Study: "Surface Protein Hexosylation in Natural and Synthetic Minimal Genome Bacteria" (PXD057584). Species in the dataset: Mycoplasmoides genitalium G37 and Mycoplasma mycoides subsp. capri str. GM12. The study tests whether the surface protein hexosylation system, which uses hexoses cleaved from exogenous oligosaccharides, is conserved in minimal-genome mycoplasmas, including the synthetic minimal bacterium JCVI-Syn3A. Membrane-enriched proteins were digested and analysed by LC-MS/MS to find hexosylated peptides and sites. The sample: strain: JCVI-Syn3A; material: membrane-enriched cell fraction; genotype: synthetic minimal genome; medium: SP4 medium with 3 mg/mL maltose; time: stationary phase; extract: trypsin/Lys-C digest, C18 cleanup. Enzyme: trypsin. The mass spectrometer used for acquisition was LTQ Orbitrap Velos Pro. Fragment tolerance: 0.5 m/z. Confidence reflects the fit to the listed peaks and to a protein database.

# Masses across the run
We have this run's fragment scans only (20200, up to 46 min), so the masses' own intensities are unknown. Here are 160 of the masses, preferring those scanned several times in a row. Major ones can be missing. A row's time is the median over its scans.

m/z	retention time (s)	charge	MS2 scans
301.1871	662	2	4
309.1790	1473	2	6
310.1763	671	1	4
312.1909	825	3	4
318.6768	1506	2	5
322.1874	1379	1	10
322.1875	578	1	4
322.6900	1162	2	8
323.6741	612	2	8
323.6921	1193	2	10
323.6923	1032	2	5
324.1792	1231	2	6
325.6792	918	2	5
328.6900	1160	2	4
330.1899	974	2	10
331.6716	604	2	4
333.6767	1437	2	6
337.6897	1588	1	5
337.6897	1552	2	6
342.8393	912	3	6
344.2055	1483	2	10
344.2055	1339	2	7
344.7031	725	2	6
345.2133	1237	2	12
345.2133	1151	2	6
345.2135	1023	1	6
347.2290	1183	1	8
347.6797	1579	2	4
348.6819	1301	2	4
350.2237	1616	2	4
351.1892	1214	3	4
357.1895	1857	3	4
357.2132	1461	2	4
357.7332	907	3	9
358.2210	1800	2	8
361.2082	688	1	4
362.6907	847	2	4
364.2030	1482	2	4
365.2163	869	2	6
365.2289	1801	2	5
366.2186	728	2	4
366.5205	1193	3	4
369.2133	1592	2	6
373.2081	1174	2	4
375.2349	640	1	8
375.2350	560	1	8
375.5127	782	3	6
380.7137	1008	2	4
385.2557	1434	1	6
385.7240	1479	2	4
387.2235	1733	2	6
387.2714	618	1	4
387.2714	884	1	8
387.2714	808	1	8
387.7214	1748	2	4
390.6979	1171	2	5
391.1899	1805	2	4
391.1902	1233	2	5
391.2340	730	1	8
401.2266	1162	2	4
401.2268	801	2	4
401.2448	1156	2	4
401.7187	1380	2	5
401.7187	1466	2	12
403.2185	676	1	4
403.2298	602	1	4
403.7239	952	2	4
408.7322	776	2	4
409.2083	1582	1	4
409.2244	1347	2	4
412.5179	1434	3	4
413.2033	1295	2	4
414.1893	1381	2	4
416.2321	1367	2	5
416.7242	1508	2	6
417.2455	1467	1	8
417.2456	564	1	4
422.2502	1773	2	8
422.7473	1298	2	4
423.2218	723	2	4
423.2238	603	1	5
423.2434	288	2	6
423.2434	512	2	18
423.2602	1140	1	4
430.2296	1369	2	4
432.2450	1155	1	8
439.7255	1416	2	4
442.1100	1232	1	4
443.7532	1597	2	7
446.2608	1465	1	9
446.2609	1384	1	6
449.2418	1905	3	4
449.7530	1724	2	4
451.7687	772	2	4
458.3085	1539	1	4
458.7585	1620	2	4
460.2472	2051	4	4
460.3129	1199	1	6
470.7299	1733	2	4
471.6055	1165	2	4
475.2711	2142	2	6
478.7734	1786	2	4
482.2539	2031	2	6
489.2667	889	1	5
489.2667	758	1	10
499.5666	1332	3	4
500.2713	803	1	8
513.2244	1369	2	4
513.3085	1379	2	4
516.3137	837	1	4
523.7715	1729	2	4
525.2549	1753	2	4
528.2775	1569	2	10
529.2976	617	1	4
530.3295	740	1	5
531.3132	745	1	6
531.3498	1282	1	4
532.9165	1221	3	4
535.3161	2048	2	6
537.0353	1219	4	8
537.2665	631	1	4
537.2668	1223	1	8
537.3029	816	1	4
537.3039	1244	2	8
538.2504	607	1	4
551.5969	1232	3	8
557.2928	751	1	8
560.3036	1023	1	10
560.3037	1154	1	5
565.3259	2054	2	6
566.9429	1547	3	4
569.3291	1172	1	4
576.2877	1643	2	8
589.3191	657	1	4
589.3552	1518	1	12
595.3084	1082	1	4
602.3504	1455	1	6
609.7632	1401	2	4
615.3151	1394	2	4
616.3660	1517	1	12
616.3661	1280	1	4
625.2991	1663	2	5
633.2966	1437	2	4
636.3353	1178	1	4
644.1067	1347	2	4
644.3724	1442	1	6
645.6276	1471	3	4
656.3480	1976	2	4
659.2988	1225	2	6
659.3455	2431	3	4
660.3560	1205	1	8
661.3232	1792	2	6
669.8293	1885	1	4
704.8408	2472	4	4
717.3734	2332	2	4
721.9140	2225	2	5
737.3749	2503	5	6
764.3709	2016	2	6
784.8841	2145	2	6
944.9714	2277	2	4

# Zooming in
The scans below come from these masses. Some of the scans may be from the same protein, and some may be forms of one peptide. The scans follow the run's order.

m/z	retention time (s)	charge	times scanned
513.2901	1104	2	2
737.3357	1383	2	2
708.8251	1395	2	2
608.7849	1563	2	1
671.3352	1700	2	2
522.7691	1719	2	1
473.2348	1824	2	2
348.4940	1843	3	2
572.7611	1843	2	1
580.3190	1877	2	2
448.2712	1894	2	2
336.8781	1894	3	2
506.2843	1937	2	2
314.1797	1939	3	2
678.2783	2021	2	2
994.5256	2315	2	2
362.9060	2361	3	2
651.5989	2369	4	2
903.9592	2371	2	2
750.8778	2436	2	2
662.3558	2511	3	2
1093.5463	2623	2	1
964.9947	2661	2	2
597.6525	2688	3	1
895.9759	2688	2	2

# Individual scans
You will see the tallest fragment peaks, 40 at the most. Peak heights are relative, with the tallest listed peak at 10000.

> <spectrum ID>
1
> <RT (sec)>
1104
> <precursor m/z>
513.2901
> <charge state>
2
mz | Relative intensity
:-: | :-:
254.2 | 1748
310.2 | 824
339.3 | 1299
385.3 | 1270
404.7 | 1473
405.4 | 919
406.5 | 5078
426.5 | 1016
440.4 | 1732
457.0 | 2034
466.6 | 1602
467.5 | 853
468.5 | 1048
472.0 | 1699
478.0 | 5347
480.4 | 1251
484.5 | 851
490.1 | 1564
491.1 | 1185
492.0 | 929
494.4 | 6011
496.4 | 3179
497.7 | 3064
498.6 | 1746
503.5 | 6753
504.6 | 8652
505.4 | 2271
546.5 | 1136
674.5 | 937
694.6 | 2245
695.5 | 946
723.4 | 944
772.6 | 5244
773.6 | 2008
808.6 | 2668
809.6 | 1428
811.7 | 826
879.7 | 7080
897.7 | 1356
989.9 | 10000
Fragment annotation:
546.5,y5
772.6,y7
254.2,b2
480.4,b4
694.6,b6
808.6,b7
879.7,b8
440.4,b8 2+
504.6,p-H2O 2+
695.5,b6 M+1
773.6,y7 M+1
809.6,b7 M+1
First choice: PRPETLNAK
Confidence in the match: very strong, 98%
Source protein: FAD dependent oxidoreductase domain-containing protein (TS59_0293, A0AAE2EJ94, Mycoplasma mycoides)

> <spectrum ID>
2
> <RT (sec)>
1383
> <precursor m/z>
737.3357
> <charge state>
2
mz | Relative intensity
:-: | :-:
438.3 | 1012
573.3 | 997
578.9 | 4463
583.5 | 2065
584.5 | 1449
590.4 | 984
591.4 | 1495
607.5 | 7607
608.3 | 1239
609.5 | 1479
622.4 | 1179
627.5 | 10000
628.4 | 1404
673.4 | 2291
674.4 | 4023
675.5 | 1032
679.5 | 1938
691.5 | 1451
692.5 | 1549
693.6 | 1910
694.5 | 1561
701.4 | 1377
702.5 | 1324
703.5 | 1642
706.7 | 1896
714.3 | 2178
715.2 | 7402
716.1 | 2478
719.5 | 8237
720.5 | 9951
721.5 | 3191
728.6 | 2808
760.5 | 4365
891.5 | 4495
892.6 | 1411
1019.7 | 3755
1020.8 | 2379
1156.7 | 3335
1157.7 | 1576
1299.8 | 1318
Fragment annotation:
673.4,y6
760.5,y7
891.5,y8
1019.7,y9
1156.7,y10
578.9,y10 2+
627.5,y11 2+
583.5,b4
714.3,b5
1299.8,b11
728.6,p-H2O 2+
892.6,y8 M+1
1020.8,y9 M+1
1157.7,y10 M+1
First choice: (cam)-YPHQMSGGQQQR
Confidence in the match: moderate, 75%
Lower-ranked matches: YPH(cam)QMSGGQQQR (very weak, 5%)
The peaks do not settle the modification site.
Source protein: ABC transporter domain-containing protein (TS59_0030, A0AAE2EIN9, Mycoplasma mycoides), if the peptide is right

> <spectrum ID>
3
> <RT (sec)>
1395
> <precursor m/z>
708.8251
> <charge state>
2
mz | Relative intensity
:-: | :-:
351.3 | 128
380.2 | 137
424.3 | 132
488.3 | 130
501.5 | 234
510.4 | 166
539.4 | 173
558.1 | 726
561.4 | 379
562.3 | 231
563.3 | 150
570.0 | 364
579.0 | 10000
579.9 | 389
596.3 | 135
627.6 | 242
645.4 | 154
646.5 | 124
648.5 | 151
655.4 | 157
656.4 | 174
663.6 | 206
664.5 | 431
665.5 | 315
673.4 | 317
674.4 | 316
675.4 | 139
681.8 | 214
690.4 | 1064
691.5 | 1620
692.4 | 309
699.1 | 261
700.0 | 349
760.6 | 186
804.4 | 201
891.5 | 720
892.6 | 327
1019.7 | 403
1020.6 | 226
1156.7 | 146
Fragment annotation:
673.4,y6
891.5,y8
1019.7,y9
579.0,y10 2+
627.6,y11 2+
700.0,p-H2O 2+
892.6,y8 M+1
1020.6,y9 M+1
First choice: YPHQMSGGQQQR
Confidence in the match: very strong, 99%
Source protein: ABC transporter domain-containing protein (TS59_0030, A0AAE2EIN9, Mycoplasma mycoides)

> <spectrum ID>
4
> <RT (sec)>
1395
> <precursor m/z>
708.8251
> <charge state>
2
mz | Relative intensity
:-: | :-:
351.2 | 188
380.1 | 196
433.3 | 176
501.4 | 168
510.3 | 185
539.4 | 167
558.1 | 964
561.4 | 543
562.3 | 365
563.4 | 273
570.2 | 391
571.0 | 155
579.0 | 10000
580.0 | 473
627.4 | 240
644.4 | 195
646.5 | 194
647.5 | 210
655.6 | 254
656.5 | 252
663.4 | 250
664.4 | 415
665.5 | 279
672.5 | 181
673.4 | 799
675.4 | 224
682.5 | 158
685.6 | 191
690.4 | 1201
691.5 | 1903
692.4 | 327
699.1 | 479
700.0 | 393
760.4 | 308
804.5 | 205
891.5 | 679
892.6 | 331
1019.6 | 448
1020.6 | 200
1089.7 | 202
The same precursor as scan 3 and at about the same time. Recurring here: that scan's y6, y8, y9, y10 2+ and y11 2+.
Fragment annotation:
673.4,y6
760.4,y7
891.5,y8
1019.6,y9
579.0,y10 2+
627.4,y11 2+
558.1,b10 2+
892.6,y8 M+1
1020.6,y9 M+1
First choice: YPHQMSGGQQQR
Confidence in the match: very strong, 99%
Source protein: ABC transporter domain-containing protein (TS59_0030, A0AAE2EIN9, Mycoplasma mycoides)

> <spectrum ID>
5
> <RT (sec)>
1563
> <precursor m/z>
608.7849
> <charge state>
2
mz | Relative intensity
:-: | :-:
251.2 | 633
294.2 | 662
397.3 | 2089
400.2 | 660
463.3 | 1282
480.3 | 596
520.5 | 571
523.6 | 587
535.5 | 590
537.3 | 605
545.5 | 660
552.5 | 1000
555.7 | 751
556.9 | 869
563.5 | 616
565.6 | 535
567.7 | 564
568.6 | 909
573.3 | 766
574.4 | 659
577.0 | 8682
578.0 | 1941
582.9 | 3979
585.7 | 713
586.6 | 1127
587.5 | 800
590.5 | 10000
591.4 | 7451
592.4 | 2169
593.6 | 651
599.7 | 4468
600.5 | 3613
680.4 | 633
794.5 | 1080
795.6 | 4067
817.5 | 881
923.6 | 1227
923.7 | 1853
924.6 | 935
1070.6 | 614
Fragment annotation:
294.2,y2
680.4,y6
817.5,y7
552.5,y10 2+
537.3,b5
794.5,b8
923.7,b9
1070.6,b10
520.5,b5-NH3
599.7,p-H2O 2+
924.6,b9 M+1
First choice: IGNDHSAVEM(ox)K
Confidence in the match: very strong, 99%
Source protein: Ribose 5-phosphate isomerase B (rpiB, A0AAE2EI32, Mycoplasma mycoides)

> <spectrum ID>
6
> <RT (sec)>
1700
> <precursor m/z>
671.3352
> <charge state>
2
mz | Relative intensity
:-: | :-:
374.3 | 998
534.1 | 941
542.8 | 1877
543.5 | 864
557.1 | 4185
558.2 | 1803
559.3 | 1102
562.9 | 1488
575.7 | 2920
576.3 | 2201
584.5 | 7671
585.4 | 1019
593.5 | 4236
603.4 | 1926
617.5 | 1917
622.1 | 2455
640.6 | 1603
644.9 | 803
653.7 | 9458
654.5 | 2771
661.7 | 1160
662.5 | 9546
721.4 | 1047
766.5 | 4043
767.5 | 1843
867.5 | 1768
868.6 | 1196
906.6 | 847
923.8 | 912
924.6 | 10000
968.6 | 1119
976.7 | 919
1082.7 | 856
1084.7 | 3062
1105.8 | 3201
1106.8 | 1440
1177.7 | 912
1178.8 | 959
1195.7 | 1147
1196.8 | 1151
Fragment annotation:
976.7,y9
1105.8,y10
1195.7,b11
662.5,p-H2O 2+
1106.8,y10 M+1
First choice: HVETGESVNLEK
Confidence in the match: strong, 90%
Source protein: Ribonuclease J (rnjA, A0AAE2EID4, Mycoplasma mycoides)

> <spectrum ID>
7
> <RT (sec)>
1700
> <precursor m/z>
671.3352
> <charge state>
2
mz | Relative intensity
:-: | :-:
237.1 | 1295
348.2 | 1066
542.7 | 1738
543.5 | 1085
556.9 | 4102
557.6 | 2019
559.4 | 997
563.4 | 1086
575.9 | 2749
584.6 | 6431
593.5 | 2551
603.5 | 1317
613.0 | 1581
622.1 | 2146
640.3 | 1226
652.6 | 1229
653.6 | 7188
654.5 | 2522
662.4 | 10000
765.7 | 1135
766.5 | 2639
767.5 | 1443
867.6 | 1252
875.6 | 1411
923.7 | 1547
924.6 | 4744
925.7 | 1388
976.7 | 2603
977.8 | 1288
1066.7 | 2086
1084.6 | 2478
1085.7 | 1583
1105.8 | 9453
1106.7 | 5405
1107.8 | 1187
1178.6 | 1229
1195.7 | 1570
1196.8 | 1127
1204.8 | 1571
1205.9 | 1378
The same precursor as scan 6 and at about the same time. Shared peaks include scan 6's b11, y9 and y10.
Fragment annotation:
875.6,y8
976.7,y9
1105.8,y10
1204.8,y11
653.6,b6
1066.7,b10
1195.7,b11
1178.6,b11-NH3
662.4,p-H2O 2+
654.5,b6 M+1
977.8,y9 M+1
1106.7,y10 M+1
1196.8,b11 M+1
1205.9,y11 M+1
First choice: HVETGESVNLEK
Confidence in the match: very strong, 99%
Source protein: Ribonuclease J (rnjA, A0AAE2EID4, Mycoplasma mycoides)

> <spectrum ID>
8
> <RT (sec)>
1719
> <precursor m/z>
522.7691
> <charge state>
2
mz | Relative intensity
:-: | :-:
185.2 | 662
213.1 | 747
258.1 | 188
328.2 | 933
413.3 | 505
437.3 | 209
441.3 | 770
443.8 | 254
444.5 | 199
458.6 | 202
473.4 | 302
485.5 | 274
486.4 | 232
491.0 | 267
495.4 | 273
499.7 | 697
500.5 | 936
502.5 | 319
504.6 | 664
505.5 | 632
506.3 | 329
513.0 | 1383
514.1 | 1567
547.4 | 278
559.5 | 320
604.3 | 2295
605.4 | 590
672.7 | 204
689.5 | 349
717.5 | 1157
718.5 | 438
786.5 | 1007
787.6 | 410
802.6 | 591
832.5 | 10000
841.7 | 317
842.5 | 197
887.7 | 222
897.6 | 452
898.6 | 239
Fragment annotation:
547.4,y5
604.3,y6
717.5,y7
832.5,y8
473.4,y9 2+
213.1,b2
328.2,b3
441.3,b4
185.2,a2
413.3,a4
514.1,p-H2O 2+
605.4,y6 M+1
718.5,y7 M+1
First choice: VIDLGNNDGK
Confidence in the match: very strong, 99%
Source protein: Ribose 5-phosphate isomerase B (rpiB, A0AAE2EI32, Mycoplasma mycoides)

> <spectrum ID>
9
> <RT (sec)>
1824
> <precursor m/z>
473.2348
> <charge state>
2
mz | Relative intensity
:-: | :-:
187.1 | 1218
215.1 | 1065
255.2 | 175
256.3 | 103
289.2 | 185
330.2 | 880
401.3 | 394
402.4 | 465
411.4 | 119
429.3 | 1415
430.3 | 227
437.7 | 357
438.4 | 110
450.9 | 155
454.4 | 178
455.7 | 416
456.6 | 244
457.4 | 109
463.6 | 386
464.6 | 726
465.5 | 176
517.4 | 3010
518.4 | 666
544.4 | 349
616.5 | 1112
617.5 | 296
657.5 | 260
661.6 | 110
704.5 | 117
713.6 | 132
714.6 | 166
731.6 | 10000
Fragment annotation:
402.4,y3
517.4,y4
616.5,y5
731.6,y6
215.1,b2
330.2,b3
429.3,b4
544.4,b5
657.5,b6
187.1,a2
401.3,a4
464.6,p-H2O 2+
430.3,b4 M+1
518.4,y4 M+1
617.5,y5 M+1
First choice: DVDVDLNR
Confidence in the match: very strong, 99%
Source protein: Thioredoxin (trxA, A0AAE2EII2, Mycoplasma mycoides)

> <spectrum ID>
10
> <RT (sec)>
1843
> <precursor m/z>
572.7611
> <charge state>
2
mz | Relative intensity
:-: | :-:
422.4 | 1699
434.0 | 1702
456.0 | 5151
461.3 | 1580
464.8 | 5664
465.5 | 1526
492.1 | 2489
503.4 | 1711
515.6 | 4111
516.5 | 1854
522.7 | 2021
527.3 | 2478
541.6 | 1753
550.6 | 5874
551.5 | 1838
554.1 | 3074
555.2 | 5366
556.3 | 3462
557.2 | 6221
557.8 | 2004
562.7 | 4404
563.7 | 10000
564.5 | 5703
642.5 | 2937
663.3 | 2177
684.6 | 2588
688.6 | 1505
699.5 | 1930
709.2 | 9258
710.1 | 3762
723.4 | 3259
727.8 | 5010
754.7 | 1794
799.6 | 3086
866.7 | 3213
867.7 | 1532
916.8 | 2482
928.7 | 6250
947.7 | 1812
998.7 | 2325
Fragment annotation:
422.4,y3
684.6,y5
799.6,y6
928.7,y7
464.8,y7 2+
522.7,y8 2+
461.3,b4
723.4,b6
998.7,b8
563.7,p-H2O 2+
First choice: TDEDFDKFK
Confidence in the match: very strong, 99%
Source protein: Peptidase M13 family protein (TS59_0552, A0AAE2EJJ2, Mycoplasma mycoides)

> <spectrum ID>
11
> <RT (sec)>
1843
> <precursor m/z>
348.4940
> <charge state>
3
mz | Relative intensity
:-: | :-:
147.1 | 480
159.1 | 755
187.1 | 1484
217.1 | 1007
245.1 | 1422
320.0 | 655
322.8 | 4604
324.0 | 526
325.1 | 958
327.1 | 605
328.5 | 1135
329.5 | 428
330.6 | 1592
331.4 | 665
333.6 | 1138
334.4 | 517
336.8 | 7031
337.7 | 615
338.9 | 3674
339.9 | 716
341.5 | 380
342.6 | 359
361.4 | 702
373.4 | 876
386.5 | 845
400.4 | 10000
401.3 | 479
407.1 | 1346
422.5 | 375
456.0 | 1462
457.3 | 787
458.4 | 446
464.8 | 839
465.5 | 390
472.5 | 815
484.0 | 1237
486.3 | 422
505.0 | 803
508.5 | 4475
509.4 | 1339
Fragment annotation:
147.1,y1
422.5,y3
400.4,y6 2+
464.8,y7 2+
245.1,b2
217.1,a2
First choice: DEDFDKFK
Confidence in the match: strong, 95%
Source protein: Peptidase M13 family protein (TS59_0552, A0AAE2EJJ2, Mycoplasma mycoides)

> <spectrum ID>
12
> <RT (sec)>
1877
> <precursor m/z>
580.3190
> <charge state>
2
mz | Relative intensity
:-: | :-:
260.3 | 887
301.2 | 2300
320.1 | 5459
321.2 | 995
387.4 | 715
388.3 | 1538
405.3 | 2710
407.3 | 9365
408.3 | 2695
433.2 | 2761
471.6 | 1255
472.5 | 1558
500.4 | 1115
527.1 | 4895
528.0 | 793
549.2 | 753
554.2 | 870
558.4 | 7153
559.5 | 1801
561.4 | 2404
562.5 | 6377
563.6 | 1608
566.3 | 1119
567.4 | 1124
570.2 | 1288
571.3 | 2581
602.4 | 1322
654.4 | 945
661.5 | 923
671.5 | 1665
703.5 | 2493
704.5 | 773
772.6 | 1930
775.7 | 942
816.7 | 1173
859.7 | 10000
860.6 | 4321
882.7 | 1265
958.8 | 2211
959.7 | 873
Fragment annotation:
558.4,y5
671.5,y6
772.6,y7
859.7,y8
958.8,y9
301.2,b3
388.3,b4
602.4,b6
571.3,p-H2O 2+
559.5,y5 M+1
860.6,y8 M+1
959.7,y9 M+1
First choice: NSVSTLPLNSK
Confidence in the match: strong, 90%
Source protein: DNA polymerase III subunit gamma/tau (dnaX, A0AAE2JTU2, Mycoplasma mycoides)

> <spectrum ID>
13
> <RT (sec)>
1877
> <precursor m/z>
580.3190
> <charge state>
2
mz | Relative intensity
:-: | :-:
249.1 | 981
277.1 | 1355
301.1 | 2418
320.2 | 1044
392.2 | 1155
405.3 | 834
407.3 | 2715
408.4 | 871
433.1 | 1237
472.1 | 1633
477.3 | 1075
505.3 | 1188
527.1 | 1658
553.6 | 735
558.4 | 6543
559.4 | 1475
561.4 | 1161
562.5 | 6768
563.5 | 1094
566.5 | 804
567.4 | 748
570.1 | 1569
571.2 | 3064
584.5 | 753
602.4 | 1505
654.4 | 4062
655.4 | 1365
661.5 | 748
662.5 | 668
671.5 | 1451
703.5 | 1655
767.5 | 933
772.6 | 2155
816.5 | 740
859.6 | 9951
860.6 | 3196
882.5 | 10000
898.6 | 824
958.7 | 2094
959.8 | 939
The same precursor as scan 12 and at about the same time. The peaks in common include that scan's b3, b6, y5, y6, y7, y8 and y9.
Fragment annotation:
558.4,y5
671.5,y6
772.6,y7
859.6,y8
958.7,y9
301.1,b3
602.4,b6
584.5,b6-H2O
898.6,a9
571.2,p-H2O 2+
559.4,y5 M+1
860.6,y8 M+1
959.8,y9 M+1
First choice: NSVSTLPLNSK
Confidence in the match: strong, 95%
Source protein: DNA polymerase III subunit gamma/tau (dnaX, A0AAE2JTU2, Mycoplasma mycoides)

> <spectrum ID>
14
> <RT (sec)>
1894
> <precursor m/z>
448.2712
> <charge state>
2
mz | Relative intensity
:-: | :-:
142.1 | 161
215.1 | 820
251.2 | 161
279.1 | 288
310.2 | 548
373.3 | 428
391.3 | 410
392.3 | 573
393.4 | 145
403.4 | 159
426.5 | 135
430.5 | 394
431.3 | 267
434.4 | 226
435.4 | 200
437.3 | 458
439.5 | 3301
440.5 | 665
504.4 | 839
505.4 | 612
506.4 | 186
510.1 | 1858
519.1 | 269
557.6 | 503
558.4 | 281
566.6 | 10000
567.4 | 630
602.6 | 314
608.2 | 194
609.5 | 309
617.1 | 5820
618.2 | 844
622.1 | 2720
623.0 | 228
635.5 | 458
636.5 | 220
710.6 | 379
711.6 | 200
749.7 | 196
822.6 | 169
Fragment annotation:
510.1,y4
609.5,y5
710.6,y6
439.5,p-H2O 2+
711.6,y6 M+1
First choice: ANTVIHIK
Confidence in the match: very strong, 98%
Source protein: ABC transporter domain-containing protein (TS59_0030, A0AAE2EIN9, Mycoplasma mycoides)

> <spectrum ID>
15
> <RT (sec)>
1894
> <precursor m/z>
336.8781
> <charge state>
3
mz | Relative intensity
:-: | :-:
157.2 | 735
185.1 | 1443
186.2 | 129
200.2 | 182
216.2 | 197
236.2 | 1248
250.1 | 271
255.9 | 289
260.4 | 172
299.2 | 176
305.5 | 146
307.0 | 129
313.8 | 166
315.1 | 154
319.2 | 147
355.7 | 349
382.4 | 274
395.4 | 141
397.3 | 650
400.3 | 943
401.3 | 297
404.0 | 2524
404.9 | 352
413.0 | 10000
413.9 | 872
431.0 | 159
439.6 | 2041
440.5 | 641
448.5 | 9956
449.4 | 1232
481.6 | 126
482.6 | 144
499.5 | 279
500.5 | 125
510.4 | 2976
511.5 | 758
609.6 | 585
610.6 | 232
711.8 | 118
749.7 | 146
Fragment annotation:
397.3,y3
510.4,y4
255.9,y4 2+
609.6,y5
355.7,y6 2+
413.0,y7 2+
448.5,y8 2+
185.1,b2
400.3,b4
499.5,b5
250.1,b5 2+
404.0,y7-H2O 2+
439.6,y8-H2O 2+
382.4,b4-H2O
157.2,a2
401.3,b4 M+1
500.5,b5 M+1
511.5,y4 M+1
610.6,y5 M+1
First choice: IANTVIHIK
Confidence in the match: very strong, 99%
Source protein: ABC transporter domain-containing protein (TS59_0030, A0AAE2EIN9, Mycoplasma mycoides)

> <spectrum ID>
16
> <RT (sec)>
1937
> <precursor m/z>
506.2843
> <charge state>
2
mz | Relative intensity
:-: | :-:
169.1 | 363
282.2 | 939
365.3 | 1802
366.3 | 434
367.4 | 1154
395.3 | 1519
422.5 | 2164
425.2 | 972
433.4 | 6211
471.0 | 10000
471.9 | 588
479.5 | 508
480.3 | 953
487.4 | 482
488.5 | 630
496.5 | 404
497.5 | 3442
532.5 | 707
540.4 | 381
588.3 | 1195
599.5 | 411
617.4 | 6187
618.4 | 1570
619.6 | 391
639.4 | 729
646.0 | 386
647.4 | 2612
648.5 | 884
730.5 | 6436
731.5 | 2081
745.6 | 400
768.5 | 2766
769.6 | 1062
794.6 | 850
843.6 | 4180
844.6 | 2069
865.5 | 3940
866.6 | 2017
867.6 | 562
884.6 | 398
Fragment annotation:
365.3,y3
480.3,y4
617.4,y5
730.5,y6
843.6,y7
422.5,y7 2+
471.0,y8 2+
169.1,b2
282.2,b3
395.3,b4
532.5,b5
647.4,b6
794.6,b7
865.5,b8
433.4,b8 2+
367.4,a4
497.5,p-H2O 2+
366.3,y3 M+1
618.4,y5 M+1
648.5,b6 M+1
731.5,y6 M+1
844.6,y7 M+1
866.6,b8 M+1
First choice: APILHDFAK
Confidence in the match: very strong, 99%
Source protein: Thioredoxin (trxA, A0AAE2EII2, Mycoplasma mycoides)

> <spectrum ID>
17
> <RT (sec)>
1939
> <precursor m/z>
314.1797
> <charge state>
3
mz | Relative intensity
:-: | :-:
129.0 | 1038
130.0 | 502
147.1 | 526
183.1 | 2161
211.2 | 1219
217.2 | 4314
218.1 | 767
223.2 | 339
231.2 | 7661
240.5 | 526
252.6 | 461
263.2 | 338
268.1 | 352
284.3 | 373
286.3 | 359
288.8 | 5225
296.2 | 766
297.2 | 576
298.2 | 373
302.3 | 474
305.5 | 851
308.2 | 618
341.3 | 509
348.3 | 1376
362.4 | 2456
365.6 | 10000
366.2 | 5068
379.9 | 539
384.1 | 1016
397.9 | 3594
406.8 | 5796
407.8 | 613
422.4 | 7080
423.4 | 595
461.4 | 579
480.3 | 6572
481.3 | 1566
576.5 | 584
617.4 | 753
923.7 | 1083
Against scan 16, the neutral mass is about 71.04 Da lighter. The peaks in common include that scan's y4, y5 and y7 2+. Shifted by that mass, divided by the ion's charge: scan 16's b3 to 211.2 (b2 here), b5 to 461.4 (b4 here), b6 to 576.5 (b5 here), b8 2+ to 397.9 (b7 2+ here).
Fragment annotation:
147.1,y1
480.3,y4
617.4,y5
365.6,y6 2+
422.4,y7 2+
211.2,b2
461.4,b4
231.2,b4 2+
576.5,b5
288.8,b5 2+
362.4,b6 2+
397.9,b7 2+
348.3,y3-NH3
183.1,a2 or y3 2+
308.2,p-H2O 3+
481.3,y4 M+1
First choice: PILHDFAK
Confidence in the match: very strong, 99%
Source protein: Thioredoxin (trxA, A0AAE2EII2, Mycoplasma mycoides)

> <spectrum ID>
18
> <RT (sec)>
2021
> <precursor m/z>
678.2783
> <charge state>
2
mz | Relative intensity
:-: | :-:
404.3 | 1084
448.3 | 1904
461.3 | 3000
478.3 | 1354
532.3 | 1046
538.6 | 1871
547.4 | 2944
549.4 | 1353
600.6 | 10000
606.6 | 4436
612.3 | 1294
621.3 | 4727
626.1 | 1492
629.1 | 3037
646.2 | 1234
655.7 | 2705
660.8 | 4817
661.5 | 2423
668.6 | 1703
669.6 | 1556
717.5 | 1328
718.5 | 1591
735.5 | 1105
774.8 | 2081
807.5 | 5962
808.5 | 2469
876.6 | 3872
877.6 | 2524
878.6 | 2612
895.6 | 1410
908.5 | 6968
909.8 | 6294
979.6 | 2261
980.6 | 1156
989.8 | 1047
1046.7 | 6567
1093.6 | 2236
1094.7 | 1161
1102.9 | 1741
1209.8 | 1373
Fragment annotation:
461.3,y4
621.3,y5
807.5,y6
908.5,y7
979.6,y8
1093.6,y9
547.4,y9 2+
448.3,b4
549.4,b5
735.5,b6
895.6,b7
532.3,b5-NH3
717.5,b6-H2O
404.3,y3 or y6 2+
808.5,y6 M+1
980.6,y8 M+1
1094.7,y9 M+1
First choice: DFNATWC(cam)GPC(cam)K
Confidence in the match: very strong, 99%
Source protein: Thioredoxin (trxA, A0AAE2EII2, Mycoplasma mycoides)

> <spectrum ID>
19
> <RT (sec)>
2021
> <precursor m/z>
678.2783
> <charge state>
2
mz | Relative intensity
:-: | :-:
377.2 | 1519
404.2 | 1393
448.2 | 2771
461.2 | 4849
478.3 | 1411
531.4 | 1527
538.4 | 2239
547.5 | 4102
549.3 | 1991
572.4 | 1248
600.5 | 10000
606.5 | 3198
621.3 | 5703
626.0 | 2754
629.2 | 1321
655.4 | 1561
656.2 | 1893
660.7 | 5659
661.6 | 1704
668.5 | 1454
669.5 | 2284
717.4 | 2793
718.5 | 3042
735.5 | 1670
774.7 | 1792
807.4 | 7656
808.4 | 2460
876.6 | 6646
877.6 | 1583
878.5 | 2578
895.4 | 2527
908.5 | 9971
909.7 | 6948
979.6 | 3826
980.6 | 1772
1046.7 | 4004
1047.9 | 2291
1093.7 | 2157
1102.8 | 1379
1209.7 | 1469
The same precursor as scan 18 and at about the same time. Shared peaks include that scan's b7, y4, y5, y6, y7, y8, y9 and y9 2+.
Fragment annotation:
461.2,y4
621.3,y5
807.4,y6
908.5,y7
979.6,y8
1093.7,y9
547.5,y9 2+
377.2,b3
448.2,b4
549.3,b5
735.5,b6
895.4,b7
538.4,y9-H2O 2+
531.4,b5-H2O
717.4,b6-H2O
878.5,b7-NH3
404.2,y3 or y6 2+
669.5,p-H2O 2+
808.4,y6 M+1
909.7,y7 M+1
980.6,y8 M+1
First choice: DFNATWC(cam)GPC(cam)K
Confidence in the match: very strong, 99%
Source protein: Thioredoxin (trxA, A0AAE2EII2, Mycoplasma mycoides)

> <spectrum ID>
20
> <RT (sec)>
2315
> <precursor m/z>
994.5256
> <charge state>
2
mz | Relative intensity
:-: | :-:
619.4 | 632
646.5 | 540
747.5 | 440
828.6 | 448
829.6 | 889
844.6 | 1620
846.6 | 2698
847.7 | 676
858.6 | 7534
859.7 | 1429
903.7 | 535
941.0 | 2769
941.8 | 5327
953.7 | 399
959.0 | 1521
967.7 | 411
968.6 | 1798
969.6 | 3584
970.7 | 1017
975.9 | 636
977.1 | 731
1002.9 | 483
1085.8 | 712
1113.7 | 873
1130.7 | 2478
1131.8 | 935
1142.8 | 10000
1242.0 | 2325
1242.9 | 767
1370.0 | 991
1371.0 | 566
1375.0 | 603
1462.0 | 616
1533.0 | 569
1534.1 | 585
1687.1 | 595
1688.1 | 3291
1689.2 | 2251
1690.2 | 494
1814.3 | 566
Fragment annotation:
646.5,y6
858.6,y8
1085.8,y10
1142.8,y11
1242.0,y12
1370.0,y13
1533.0,y14
619.4,b5
747.5,b6
846.6,b7
903.7,b8
1002.9,b9
1130.7,b10
968.6,y9-H2O
969.6,y9-NH3
828.6,b7-H2O
829.6,b7-NH3
1113.7,b10-NH3
847.7,b7 M+1
859.7,y8 M+1
970.7,y9-NH3 M+1
1131.8,b10 M+1
1242.9,y12 M+1
1371.0,y13 M+1
1534.1,y14 M+1
First choice: NLDLYQVGVQPDGTVITR
Confidence in the match: very strong, 99%
Source protein: Translation initiation factor IF-3 (infC, Q6MU22, Mycoplasma mycoides)

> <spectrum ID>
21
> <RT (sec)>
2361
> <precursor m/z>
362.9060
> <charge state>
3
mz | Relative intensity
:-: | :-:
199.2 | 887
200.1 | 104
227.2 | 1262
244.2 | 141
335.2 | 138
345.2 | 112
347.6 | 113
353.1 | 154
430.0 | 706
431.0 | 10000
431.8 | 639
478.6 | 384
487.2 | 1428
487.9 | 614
Fragment annotation:
431.0,y7 2+
487.2,y8 2+
227.2,b2
199.2,a2
First choice: LLFSLIRPK
Confidence in the match: strong, 90%
Source protein: Ribonuclease J (rnjA, A0AAE2EID4, Mycoplasma mycoides)

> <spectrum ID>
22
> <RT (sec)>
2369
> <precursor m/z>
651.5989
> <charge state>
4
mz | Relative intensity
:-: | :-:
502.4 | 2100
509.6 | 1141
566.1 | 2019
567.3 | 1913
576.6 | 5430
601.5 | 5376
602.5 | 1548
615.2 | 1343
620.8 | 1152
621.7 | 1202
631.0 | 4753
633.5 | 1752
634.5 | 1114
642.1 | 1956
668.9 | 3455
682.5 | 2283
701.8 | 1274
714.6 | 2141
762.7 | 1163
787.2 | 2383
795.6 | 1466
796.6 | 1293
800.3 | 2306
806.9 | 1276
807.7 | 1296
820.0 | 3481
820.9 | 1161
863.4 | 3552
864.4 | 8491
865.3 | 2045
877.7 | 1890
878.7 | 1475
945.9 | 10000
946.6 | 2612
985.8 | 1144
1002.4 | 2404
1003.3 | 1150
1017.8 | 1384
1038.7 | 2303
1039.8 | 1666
Fragment annotation:
502.4,y4
601.5,y5
714.6,y6
877.7,y7
800.3,b15 2+
945.9,b17 2+
631.0,b17 3+
1002.4,b18 2+
820.0,b22 3+
576.6,y15 3+ or b16 3+
864.4,y15 2+ or b16 2+
602.5,y5 M+1
First choice: ALFITHGHEDHIGGIQYLVQQVK
Confidence in the match: strong, 90%
Source protein: Ribonuclease J (rnjA, A0AAE2EID4, Mycoplasma mycoides)

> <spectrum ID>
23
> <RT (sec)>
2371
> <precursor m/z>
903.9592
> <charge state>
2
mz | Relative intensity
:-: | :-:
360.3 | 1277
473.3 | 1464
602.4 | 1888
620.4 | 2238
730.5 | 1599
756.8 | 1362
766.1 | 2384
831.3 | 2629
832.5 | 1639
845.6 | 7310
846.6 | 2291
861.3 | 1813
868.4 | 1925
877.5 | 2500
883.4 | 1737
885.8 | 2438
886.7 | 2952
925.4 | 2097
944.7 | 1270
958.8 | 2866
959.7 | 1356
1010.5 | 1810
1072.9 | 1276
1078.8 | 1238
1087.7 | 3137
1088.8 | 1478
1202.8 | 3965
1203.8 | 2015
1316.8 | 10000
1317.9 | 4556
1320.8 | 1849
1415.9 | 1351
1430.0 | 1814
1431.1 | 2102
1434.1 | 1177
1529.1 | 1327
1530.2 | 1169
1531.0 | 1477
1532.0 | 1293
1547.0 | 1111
Fragment annotation:
602.4,y5
730.5,y6
845.6,y7
958.8,y8
1087.7,y9
1202.8,y10
1316.8,y11
1430.0,y12
1531.0,y13
766.1,y13 2+
1320.8,b11
1434.1,b12
1547.0,b13
360.3,b3-H2O
473.3,b4-H2O
944.7,b8-H2O
1415.9,b12-H2O
1529.1,b13-H2O
846.6,y7 M+1
959.7,y8 M+1
1088.8,y9 M+1
1203.8,y10 M+1
1317.9,y11 M+1
1530.2,b13-H2O M+1
1532.0,y13 M+1
First choice: YLTINDEIDQDLINK
Confidence in the match: very strong, 99%
Source protein: DNA polymerase III subunit gamma/tau (dnaX, A0AAE2JTU2, Mycoplasma mycoides)

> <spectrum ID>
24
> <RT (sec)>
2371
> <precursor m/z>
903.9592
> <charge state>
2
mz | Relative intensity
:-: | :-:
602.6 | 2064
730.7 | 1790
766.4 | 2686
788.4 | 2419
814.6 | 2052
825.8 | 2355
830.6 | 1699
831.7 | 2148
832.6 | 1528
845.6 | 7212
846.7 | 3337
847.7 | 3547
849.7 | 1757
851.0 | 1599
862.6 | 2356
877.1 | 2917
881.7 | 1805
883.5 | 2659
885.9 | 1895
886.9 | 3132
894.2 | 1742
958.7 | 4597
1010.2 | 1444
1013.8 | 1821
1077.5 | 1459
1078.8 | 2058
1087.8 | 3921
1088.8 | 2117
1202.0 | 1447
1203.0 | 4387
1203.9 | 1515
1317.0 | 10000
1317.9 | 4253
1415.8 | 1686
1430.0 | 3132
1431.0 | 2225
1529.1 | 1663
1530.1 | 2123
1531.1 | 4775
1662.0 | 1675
Same precursor as scan 23 and at about the same time. Shared peaks include that scan's y7, y8, y9, y10, y11, y12, y13 and y13 2+.
Fragment annotation:
602.6,y5
730.7,y6
845.6,y7
958.7,y8
1087.8,y9
1203.0,y10
1317.0,y11
1430.0,y12
1531.1,y13
766.4,y13 2+
849.7,b7
831.7,b7-H2O
1415.8,b12-H2O
846.7,y7 M+1
1088.8,y9 M+1
1203.9,y10 M+1
1317.9,y11 M+1
1431.0,y12 M+1
First choice: YLTINDEIDQDLINK
Confidence in the match: very strong, 99%
Source protein: DNA polymerase III subunit gamma/tau (dnaX, A0AAE2JTU2, Mycoplasma mycoides)

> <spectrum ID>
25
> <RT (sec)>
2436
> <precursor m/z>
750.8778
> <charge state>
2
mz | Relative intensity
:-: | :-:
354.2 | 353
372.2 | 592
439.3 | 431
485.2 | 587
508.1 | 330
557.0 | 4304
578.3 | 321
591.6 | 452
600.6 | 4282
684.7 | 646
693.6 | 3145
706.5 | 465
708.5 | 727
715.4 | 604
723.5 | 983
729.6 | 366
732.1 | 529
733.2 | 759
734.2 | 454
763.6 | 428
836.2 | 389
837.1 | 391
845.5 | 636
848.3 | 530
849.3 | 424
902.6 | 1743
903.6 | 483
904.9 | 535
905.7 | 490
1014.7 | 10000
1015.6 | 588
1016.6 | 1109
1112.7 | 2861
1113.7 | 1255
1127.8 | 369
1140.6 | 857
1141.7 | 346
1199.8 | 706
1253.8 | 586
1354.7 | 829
Fragment annotation:
708.5,y6
845.5,y7
902.6,y8
1112.7,y10
557.0,y10 2+
1199.8,y11
600.6,y11 2+
693.6,y12 2+
1140.6,b10
1253.8,b11
1354.7,b12
372.2,b3-NH3
903.6,y8 M+1
1113.7,y10 M+1
1141.7,b10 M+1
First choice: DWSPLGHFAELTK
Confidence in the match: very strong, 99%
Source protein: Ribonuclease J (rnjA, A0AAE2EID4, Mycoplasma mycoides)

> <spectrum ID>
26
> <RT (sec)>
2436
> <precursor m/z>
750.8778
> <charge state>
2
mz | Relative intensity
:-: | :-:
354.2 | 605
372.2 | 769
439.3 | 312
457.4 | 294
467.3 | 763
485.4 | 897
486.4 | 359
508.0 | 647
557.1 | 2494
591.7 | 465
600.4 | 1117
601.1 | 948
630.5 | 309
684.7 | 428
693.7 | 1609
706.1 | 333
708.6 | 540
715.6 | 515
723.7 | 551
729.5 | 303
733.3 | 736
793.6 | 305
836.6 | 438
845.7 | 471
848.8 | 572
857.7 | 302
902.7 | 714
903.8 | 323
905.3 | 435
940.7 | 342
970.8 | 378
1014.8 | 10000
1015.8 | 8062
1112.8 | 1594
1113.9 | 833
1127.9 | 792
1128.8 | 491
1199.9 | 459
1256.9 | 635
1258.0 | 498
Same precursor as scan 25 and at about the same time. Recurring here: scan 25's y6, y7, y8, y10, y10 2+, y11, y11 2+ and y12 2+.
Fragment annotation:
708.6,y6
845.7,y7
902.7,y8
1015.8,y9
1112.8,y10
557.1,y10 2+
1199.9,y11
600.4,y11 2+
693.7,y12 2+
486.4,b4
793.6,b7
940.7,b8
903.8,y8 M+1
1113.9,y10 M+1
First choice: DWSPLGHFAELTK
Confidence in the match: very strong, 99%
Source protein: Ribonuclease J (rnjA, A0AAE2EID4, Mycoplasma mycoides)

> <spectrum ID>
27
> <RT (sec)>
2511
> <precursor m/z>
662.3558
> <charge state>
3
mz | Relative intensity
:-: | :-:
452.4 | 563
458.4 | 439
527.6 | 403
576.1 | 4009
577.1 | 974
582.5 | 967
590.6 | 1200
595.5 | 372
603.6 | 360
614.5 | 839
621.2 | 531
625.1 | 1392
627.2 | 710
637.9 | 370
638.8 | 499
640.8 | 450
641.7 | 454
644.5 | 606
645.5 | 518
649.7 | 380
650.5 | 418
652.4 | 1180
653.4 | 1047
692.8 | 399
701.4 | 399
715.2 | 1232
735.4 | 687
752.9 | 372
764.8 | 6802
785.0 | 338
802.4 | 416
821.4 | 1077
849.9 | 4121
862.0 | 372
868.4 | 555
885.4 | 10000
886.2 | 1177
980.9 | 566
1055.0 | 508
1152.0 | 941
Fragment annotation:
652.4,y6
614.5,y11 2+
715.2,y13 2+
764.8,y14 2+
821.4,y15 2+
849.9,y16 2+
885.4,y17 2+
590.6,y17 3+
458.4,b5
First choice: SEAGIVNSVVFMVPTIHGK
Confidence in the match: strong, 90%
Source protein: FAD dependent oxidoreductase domain-containing protein (TS59_0293, A0AAE2EJ94, Mycoplasma mycoides)

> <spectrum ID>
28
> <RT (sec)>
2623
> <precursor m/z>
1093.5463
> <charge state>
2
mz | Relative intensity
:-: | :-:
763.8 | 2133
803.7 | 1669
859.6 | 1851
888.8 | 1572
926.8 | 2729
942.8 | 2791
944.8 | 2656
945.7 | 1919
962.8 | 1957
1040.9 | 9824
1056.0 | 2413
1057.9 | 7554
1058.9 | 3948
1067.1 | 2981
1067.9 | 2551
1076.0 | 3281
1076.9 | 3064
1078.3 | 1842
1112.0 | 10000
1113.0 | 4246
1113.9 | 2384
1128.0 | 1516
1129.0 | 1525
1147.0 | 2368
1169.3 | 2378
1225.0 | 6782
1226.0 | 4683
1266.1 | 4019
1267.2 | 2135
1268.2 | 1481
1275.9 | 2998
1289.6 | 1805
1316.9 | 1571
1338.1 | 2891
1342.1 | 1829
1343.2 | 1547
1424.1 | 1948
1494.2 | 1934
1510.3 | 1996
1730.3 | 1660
Fragment annotation:
763.8,y7
926.8,y8
1040.9,y9
1112.0,y10
1225.0,y11
1338.1,y12
962.8,b8
1076.0,b9
1147.0,b10
1424.1,b12
944.8,b8-H2O
1057.9,b9-H2O
1129.0,b10-H2O
1494.2,b13-NH3
1058.9,b9-H2O M+1
1113.0,y10 M+1
1226.0,y11 M+1
First choice: NTLEFDEIIANYSLSSLEK
Confidence in the match: strong, 90%
Source protein: Peptidase M13 family protein (TS59_0552, A0AAE2EJJ2, Mycoplasma mycoides)

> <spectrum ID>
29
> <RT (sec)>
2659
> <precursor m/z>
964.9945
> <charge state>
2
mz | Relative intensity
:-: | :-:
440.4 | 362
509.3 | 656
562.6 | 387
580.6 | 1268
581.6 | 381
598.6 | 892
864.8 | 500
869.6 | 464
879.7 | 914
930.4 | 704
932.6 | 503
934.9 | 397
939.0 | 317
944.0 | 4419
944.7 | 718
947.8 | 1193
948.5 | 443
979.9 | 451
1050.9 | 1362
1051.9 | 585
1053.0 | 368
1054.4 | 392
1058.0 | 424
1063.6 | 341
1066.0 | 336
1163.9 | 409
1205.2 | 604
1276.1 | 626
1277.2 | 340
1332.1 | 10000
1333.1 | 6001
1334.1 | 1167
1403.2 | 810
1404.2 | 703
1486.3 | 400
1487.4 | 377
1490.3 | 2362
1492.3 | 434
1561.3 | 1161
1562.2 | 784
Fragment annotation:
864.8,y7
979.9,y8
1050.9,y9
1163.9,y10
1332.1,y12
440.4,b5
598.6,b7
879.7,b10
1066.0,b12
580.6,b7-H2O
581.6,b7-H2O M+1
1051.9,y9 M+1
1333.1,y12 M+1
First choice: SPAIASAPAIADMVC(cam)DLVK
Confidence in the match: strong, 90%
Source protein: FAD dependent oxidoreductase domain-containing protein (TS59_0293, A0AAE2EJ94, Mycoplasma mycoides)

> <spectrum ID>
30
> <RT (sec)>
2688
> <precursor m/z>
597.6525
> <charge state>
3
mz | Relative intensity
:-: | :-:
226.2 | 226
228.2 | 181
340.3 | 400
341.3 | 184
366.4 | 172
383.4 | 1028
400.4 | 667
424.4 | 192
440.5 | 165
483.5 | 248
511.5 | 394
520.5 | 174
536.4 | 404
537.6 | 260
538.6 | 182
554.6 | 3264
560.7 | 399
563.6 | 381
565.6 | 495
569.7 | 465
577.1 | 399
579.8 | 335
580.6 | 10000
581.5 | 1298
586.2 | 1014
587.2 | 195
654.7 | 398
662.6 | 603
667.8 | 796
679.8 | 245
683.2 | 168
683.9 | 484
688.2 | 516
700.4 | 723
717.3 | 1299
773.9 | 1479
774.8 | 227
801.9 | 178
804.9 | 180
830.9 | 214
Fragment annotation:
662.6,y6
569.7,y10 2+
654.7,b6
400.4,y4-H2O
717.3,y13-H2O 2+
First choice: INLVDVFLNTPFEGGR
Confidence in the match: weak, 50%
Source protein: Ribose 5-phosphate isomerase B (rpiB, A0AAE2EI32, Mycoplasma mycoides), if the peptide is right

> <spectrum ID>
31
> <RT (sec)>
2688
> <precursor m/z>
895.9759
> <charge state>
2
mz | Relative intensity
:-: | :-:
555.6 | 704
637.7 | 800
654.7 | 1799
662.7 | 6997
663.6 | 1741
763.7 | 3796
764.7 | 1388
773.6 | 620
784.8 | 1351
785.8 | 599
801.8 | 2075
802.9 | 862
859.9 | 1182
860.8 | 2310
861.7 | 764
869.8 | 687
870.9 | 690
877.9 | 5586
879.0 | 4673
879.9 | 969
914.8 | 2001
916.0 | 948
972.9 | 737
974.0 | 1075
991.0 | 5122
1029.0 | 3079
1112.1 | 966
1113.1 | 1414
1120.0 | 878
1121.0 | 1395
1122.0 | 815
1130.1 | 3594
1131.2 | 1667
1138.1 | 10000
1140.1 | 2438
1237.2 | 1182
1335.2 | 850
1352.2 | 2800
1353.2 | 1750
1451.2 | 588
Fragment annotation:
662.7,y6
763.7,y7
877.9,y8
991.0,y9
1138.1,y10
555.6,b5
654.7,b6
801.8,b7
914.8,b8
1029.0,b9
1130.1,b10
859.9,y8-H2O
860.8,y8-NH3
972.9,y9-H2O
1120.0,y10-H2O
1121.0,y10-NH3
637.7,b6-NH3
784.8,b7-NH3
1112.1,b10-H2O
663.6,y6 M+1
764.7,y7 M+1
785.8,b7-NH3 M+1
802.9,b7 M+1
861.7,y8-NH3 M+1
916.0,b8 M+1
1122.0,y10-NH3 M+1
1131.2,b10 M+1
First choice: INLVDVFLNTPFEGGR
Confidence in the match: strong, 90%
Source protein: Ribose 5-phosphate isomerase B (rpiB, A0AAE2EI32, Mycoplasma mycoides)

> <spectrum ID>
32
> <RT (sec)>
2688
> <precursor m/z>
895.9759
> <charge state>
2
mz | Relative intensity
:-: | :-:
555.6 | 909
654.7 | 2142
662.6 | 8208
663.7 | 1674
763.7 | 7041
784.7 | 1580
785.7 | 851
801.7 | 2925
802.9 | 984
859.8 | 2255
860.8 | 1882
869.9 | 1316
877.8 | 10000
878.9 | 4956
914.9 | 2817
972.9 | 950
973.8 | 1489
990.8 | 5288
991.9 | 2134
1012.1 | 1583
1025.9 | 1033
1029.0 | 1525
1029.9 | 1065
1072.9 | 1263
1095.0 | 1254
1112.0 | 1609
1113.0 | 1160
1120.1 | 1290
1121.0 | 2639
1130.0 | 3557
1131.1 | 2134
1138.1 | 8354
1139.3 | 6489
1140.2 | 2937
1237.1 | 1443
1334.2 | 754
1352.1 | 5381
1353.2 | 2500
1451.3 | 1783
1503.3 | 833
Same precursor as scan 31 and at about the same time. Recurring here: that scan's b7, b8, b9, b10, y6, y7, y8 and y9.
Fragment annotation:
662.6,y6
763.7,y7
877.8,y8
990.8,y9
1352.1,y12
555.6,b5
654.7,b6
801.7,b7
914.9,b8
1029.0,b9
1130.0,b10
859.8,y8-H2O
973.8,y9-NH3
784.7,b7-NH3
1112.0,b10-H2O
663.7,y6 M+1
785.7,b7-NH3 M+1
802.9,b7 M+1
878.9,y8 M+1
991.9,y9 M+1
1029.9,b9 M+1
1113.0,b10-H2O M+1
1131.1,b10 M+1
1353.2,y12 M+1
First choice: INLVDVFLNTPFEGGR
Confidence in the match: very strong, 99%
Source protein: Ribose 5-phosphate isomerase B (rpiB, A0AAE2EI32, Mycoplasma mycoides)

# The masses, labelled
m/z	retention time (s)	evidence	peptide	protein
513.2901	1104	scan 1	PRPETLNAK	FAD dependent oxidoreductase domain-containing protein (A0AAE2EJ94)
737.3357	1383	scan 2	(cam)-YPHQMSGGQQQR (uncertain)	ABC transporter domain-containing protein (A0AAE2EIN9), if the peptide is right
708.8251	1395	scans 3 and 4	YPHQMSGGQQQR	ABC transporter domain-containing protein (A0AAE2EIN9)
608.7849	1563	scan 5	IGNDHSAVEM(ox)K	rpiB
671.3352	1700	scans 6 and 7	HVETGESVNLEK	rnjA
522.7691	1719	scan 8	VIDLGNNDGK	rpiB
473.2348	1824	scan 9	DVDVDLNR	trxA
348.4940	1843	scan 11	DEDFDKFK	Peptidase M13 family protein (A0AAE2EJJ2)
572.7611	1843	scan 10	TDEDFDKFK	Peptidase M13 family protein (A0AAE2EJJ2)
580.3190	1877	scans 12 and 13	NSVSTLPLNSK	dnaX
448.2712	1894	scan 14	ANTVIHIK	ABC transporter domain-containing protein (A0AAE2EIN9)
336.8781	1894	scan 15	IANTVIHIK	ABC transporter domain-containing protein (A0AAE2EIN9)
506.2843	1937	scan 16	APILHDFAK	trxA
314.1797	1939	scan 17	PILHDFAK	trxA
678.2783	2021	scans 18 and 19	DFNATWC(cam)GPC(cam)K	trxA
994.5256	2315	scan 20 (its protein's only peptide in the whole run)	NLDLYQVGVQPDGTVITR	infC (rests on one peptide)
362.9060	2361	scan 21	LLFSLIRPK	rnjA
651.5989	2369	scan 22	ALFITHGHEDHIGGIQYLVQQVK	rnjA
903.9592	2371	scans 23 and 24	YLTINDEIDQDLINK	dnaX
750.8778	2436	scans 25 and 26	DWSPLGHFAELTK	rnjA
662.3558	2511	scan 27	SEAGIVNSVVFMVPTIHGK	FAD dependent oxidoreductase domain-containing protein (A0AAE2EJ94)
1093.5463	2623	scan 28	NTLEFDEIIANYSLSSLEK	Peptidase M13 family protein (A0AAE2EJJ2)
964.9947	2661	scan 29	SPAIASAPAIADMVC(cam)DLVK	FAD dependent oxidoreductase domain-containing protein (A0AAE2EJ94)
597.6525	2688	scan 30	INLVDVFLNTPFEGGR (uncertain)	rpiB, if the peptide is right
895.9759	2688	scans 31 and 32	INLVDVFLNTPFEGGR	rpiB

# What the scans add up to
- Scans 1, 27 and 29: 3 peptides of FAD dependent oxidoreductase domain-containing protein (TS59_0293, A0AAE2EJ94, Mycoplasma mycoides). These scans cover residues 58-66, 238-256 and 346-364 of its 387 residues.
- Scans 3, 4, 14 and 15: 3 peptides of ABC transporter domain-containing protein (TS59_0030, A0AAE2EIN9, Mycoplasma mycoides). These scans cover residues 245-256 and 314-322 of its 344 residues. Scan 2 may belong here too.
- Scans 5, 8, 31 and 32: 3 peptides of Ribose 5-phosphate isomerase B (rpiB, A0AAE2EI32, Mycoplasma mycoides). These scans cover residues 7-17, 31-40 and 119-134 of its 147 residues. Scan 30 may belong here too.
- Scans 6, 7, 21, 22, 25 and 26: 4 peptides of Ribonuclease J (rnjA, A0AAE2EID4, Mycoplasma mycoides). These scans cover residues 120-142, 220-232, 429-437 and 452-463 of its 610 residues.
- Scans 9, 16, 17, 18 and 19: 4 peptides of Thioredoxin (trxA, A0AAE2EII2, Mycoplasma mycoides). These scans cover residues 25-35, 38-46 and 55-62 of its 102 residues.
- Scans 10, 11 and 28: 3 peptides of Peptidase M13 family protein (TS59_0552, A0AAE2EJJ2, Mycoplasma mycoides). These scans cover residues 82-100 and 396-404 of its 524 residues.
- Scans 12, 13, 23 and 24: 2 peptides of DNA polymerase III subunit gamma/tau (dnaX, A0AAE2JTU2, Mycoplasma mycoides). These scans cover residues 111-121 and 621-635 of its 648 residues.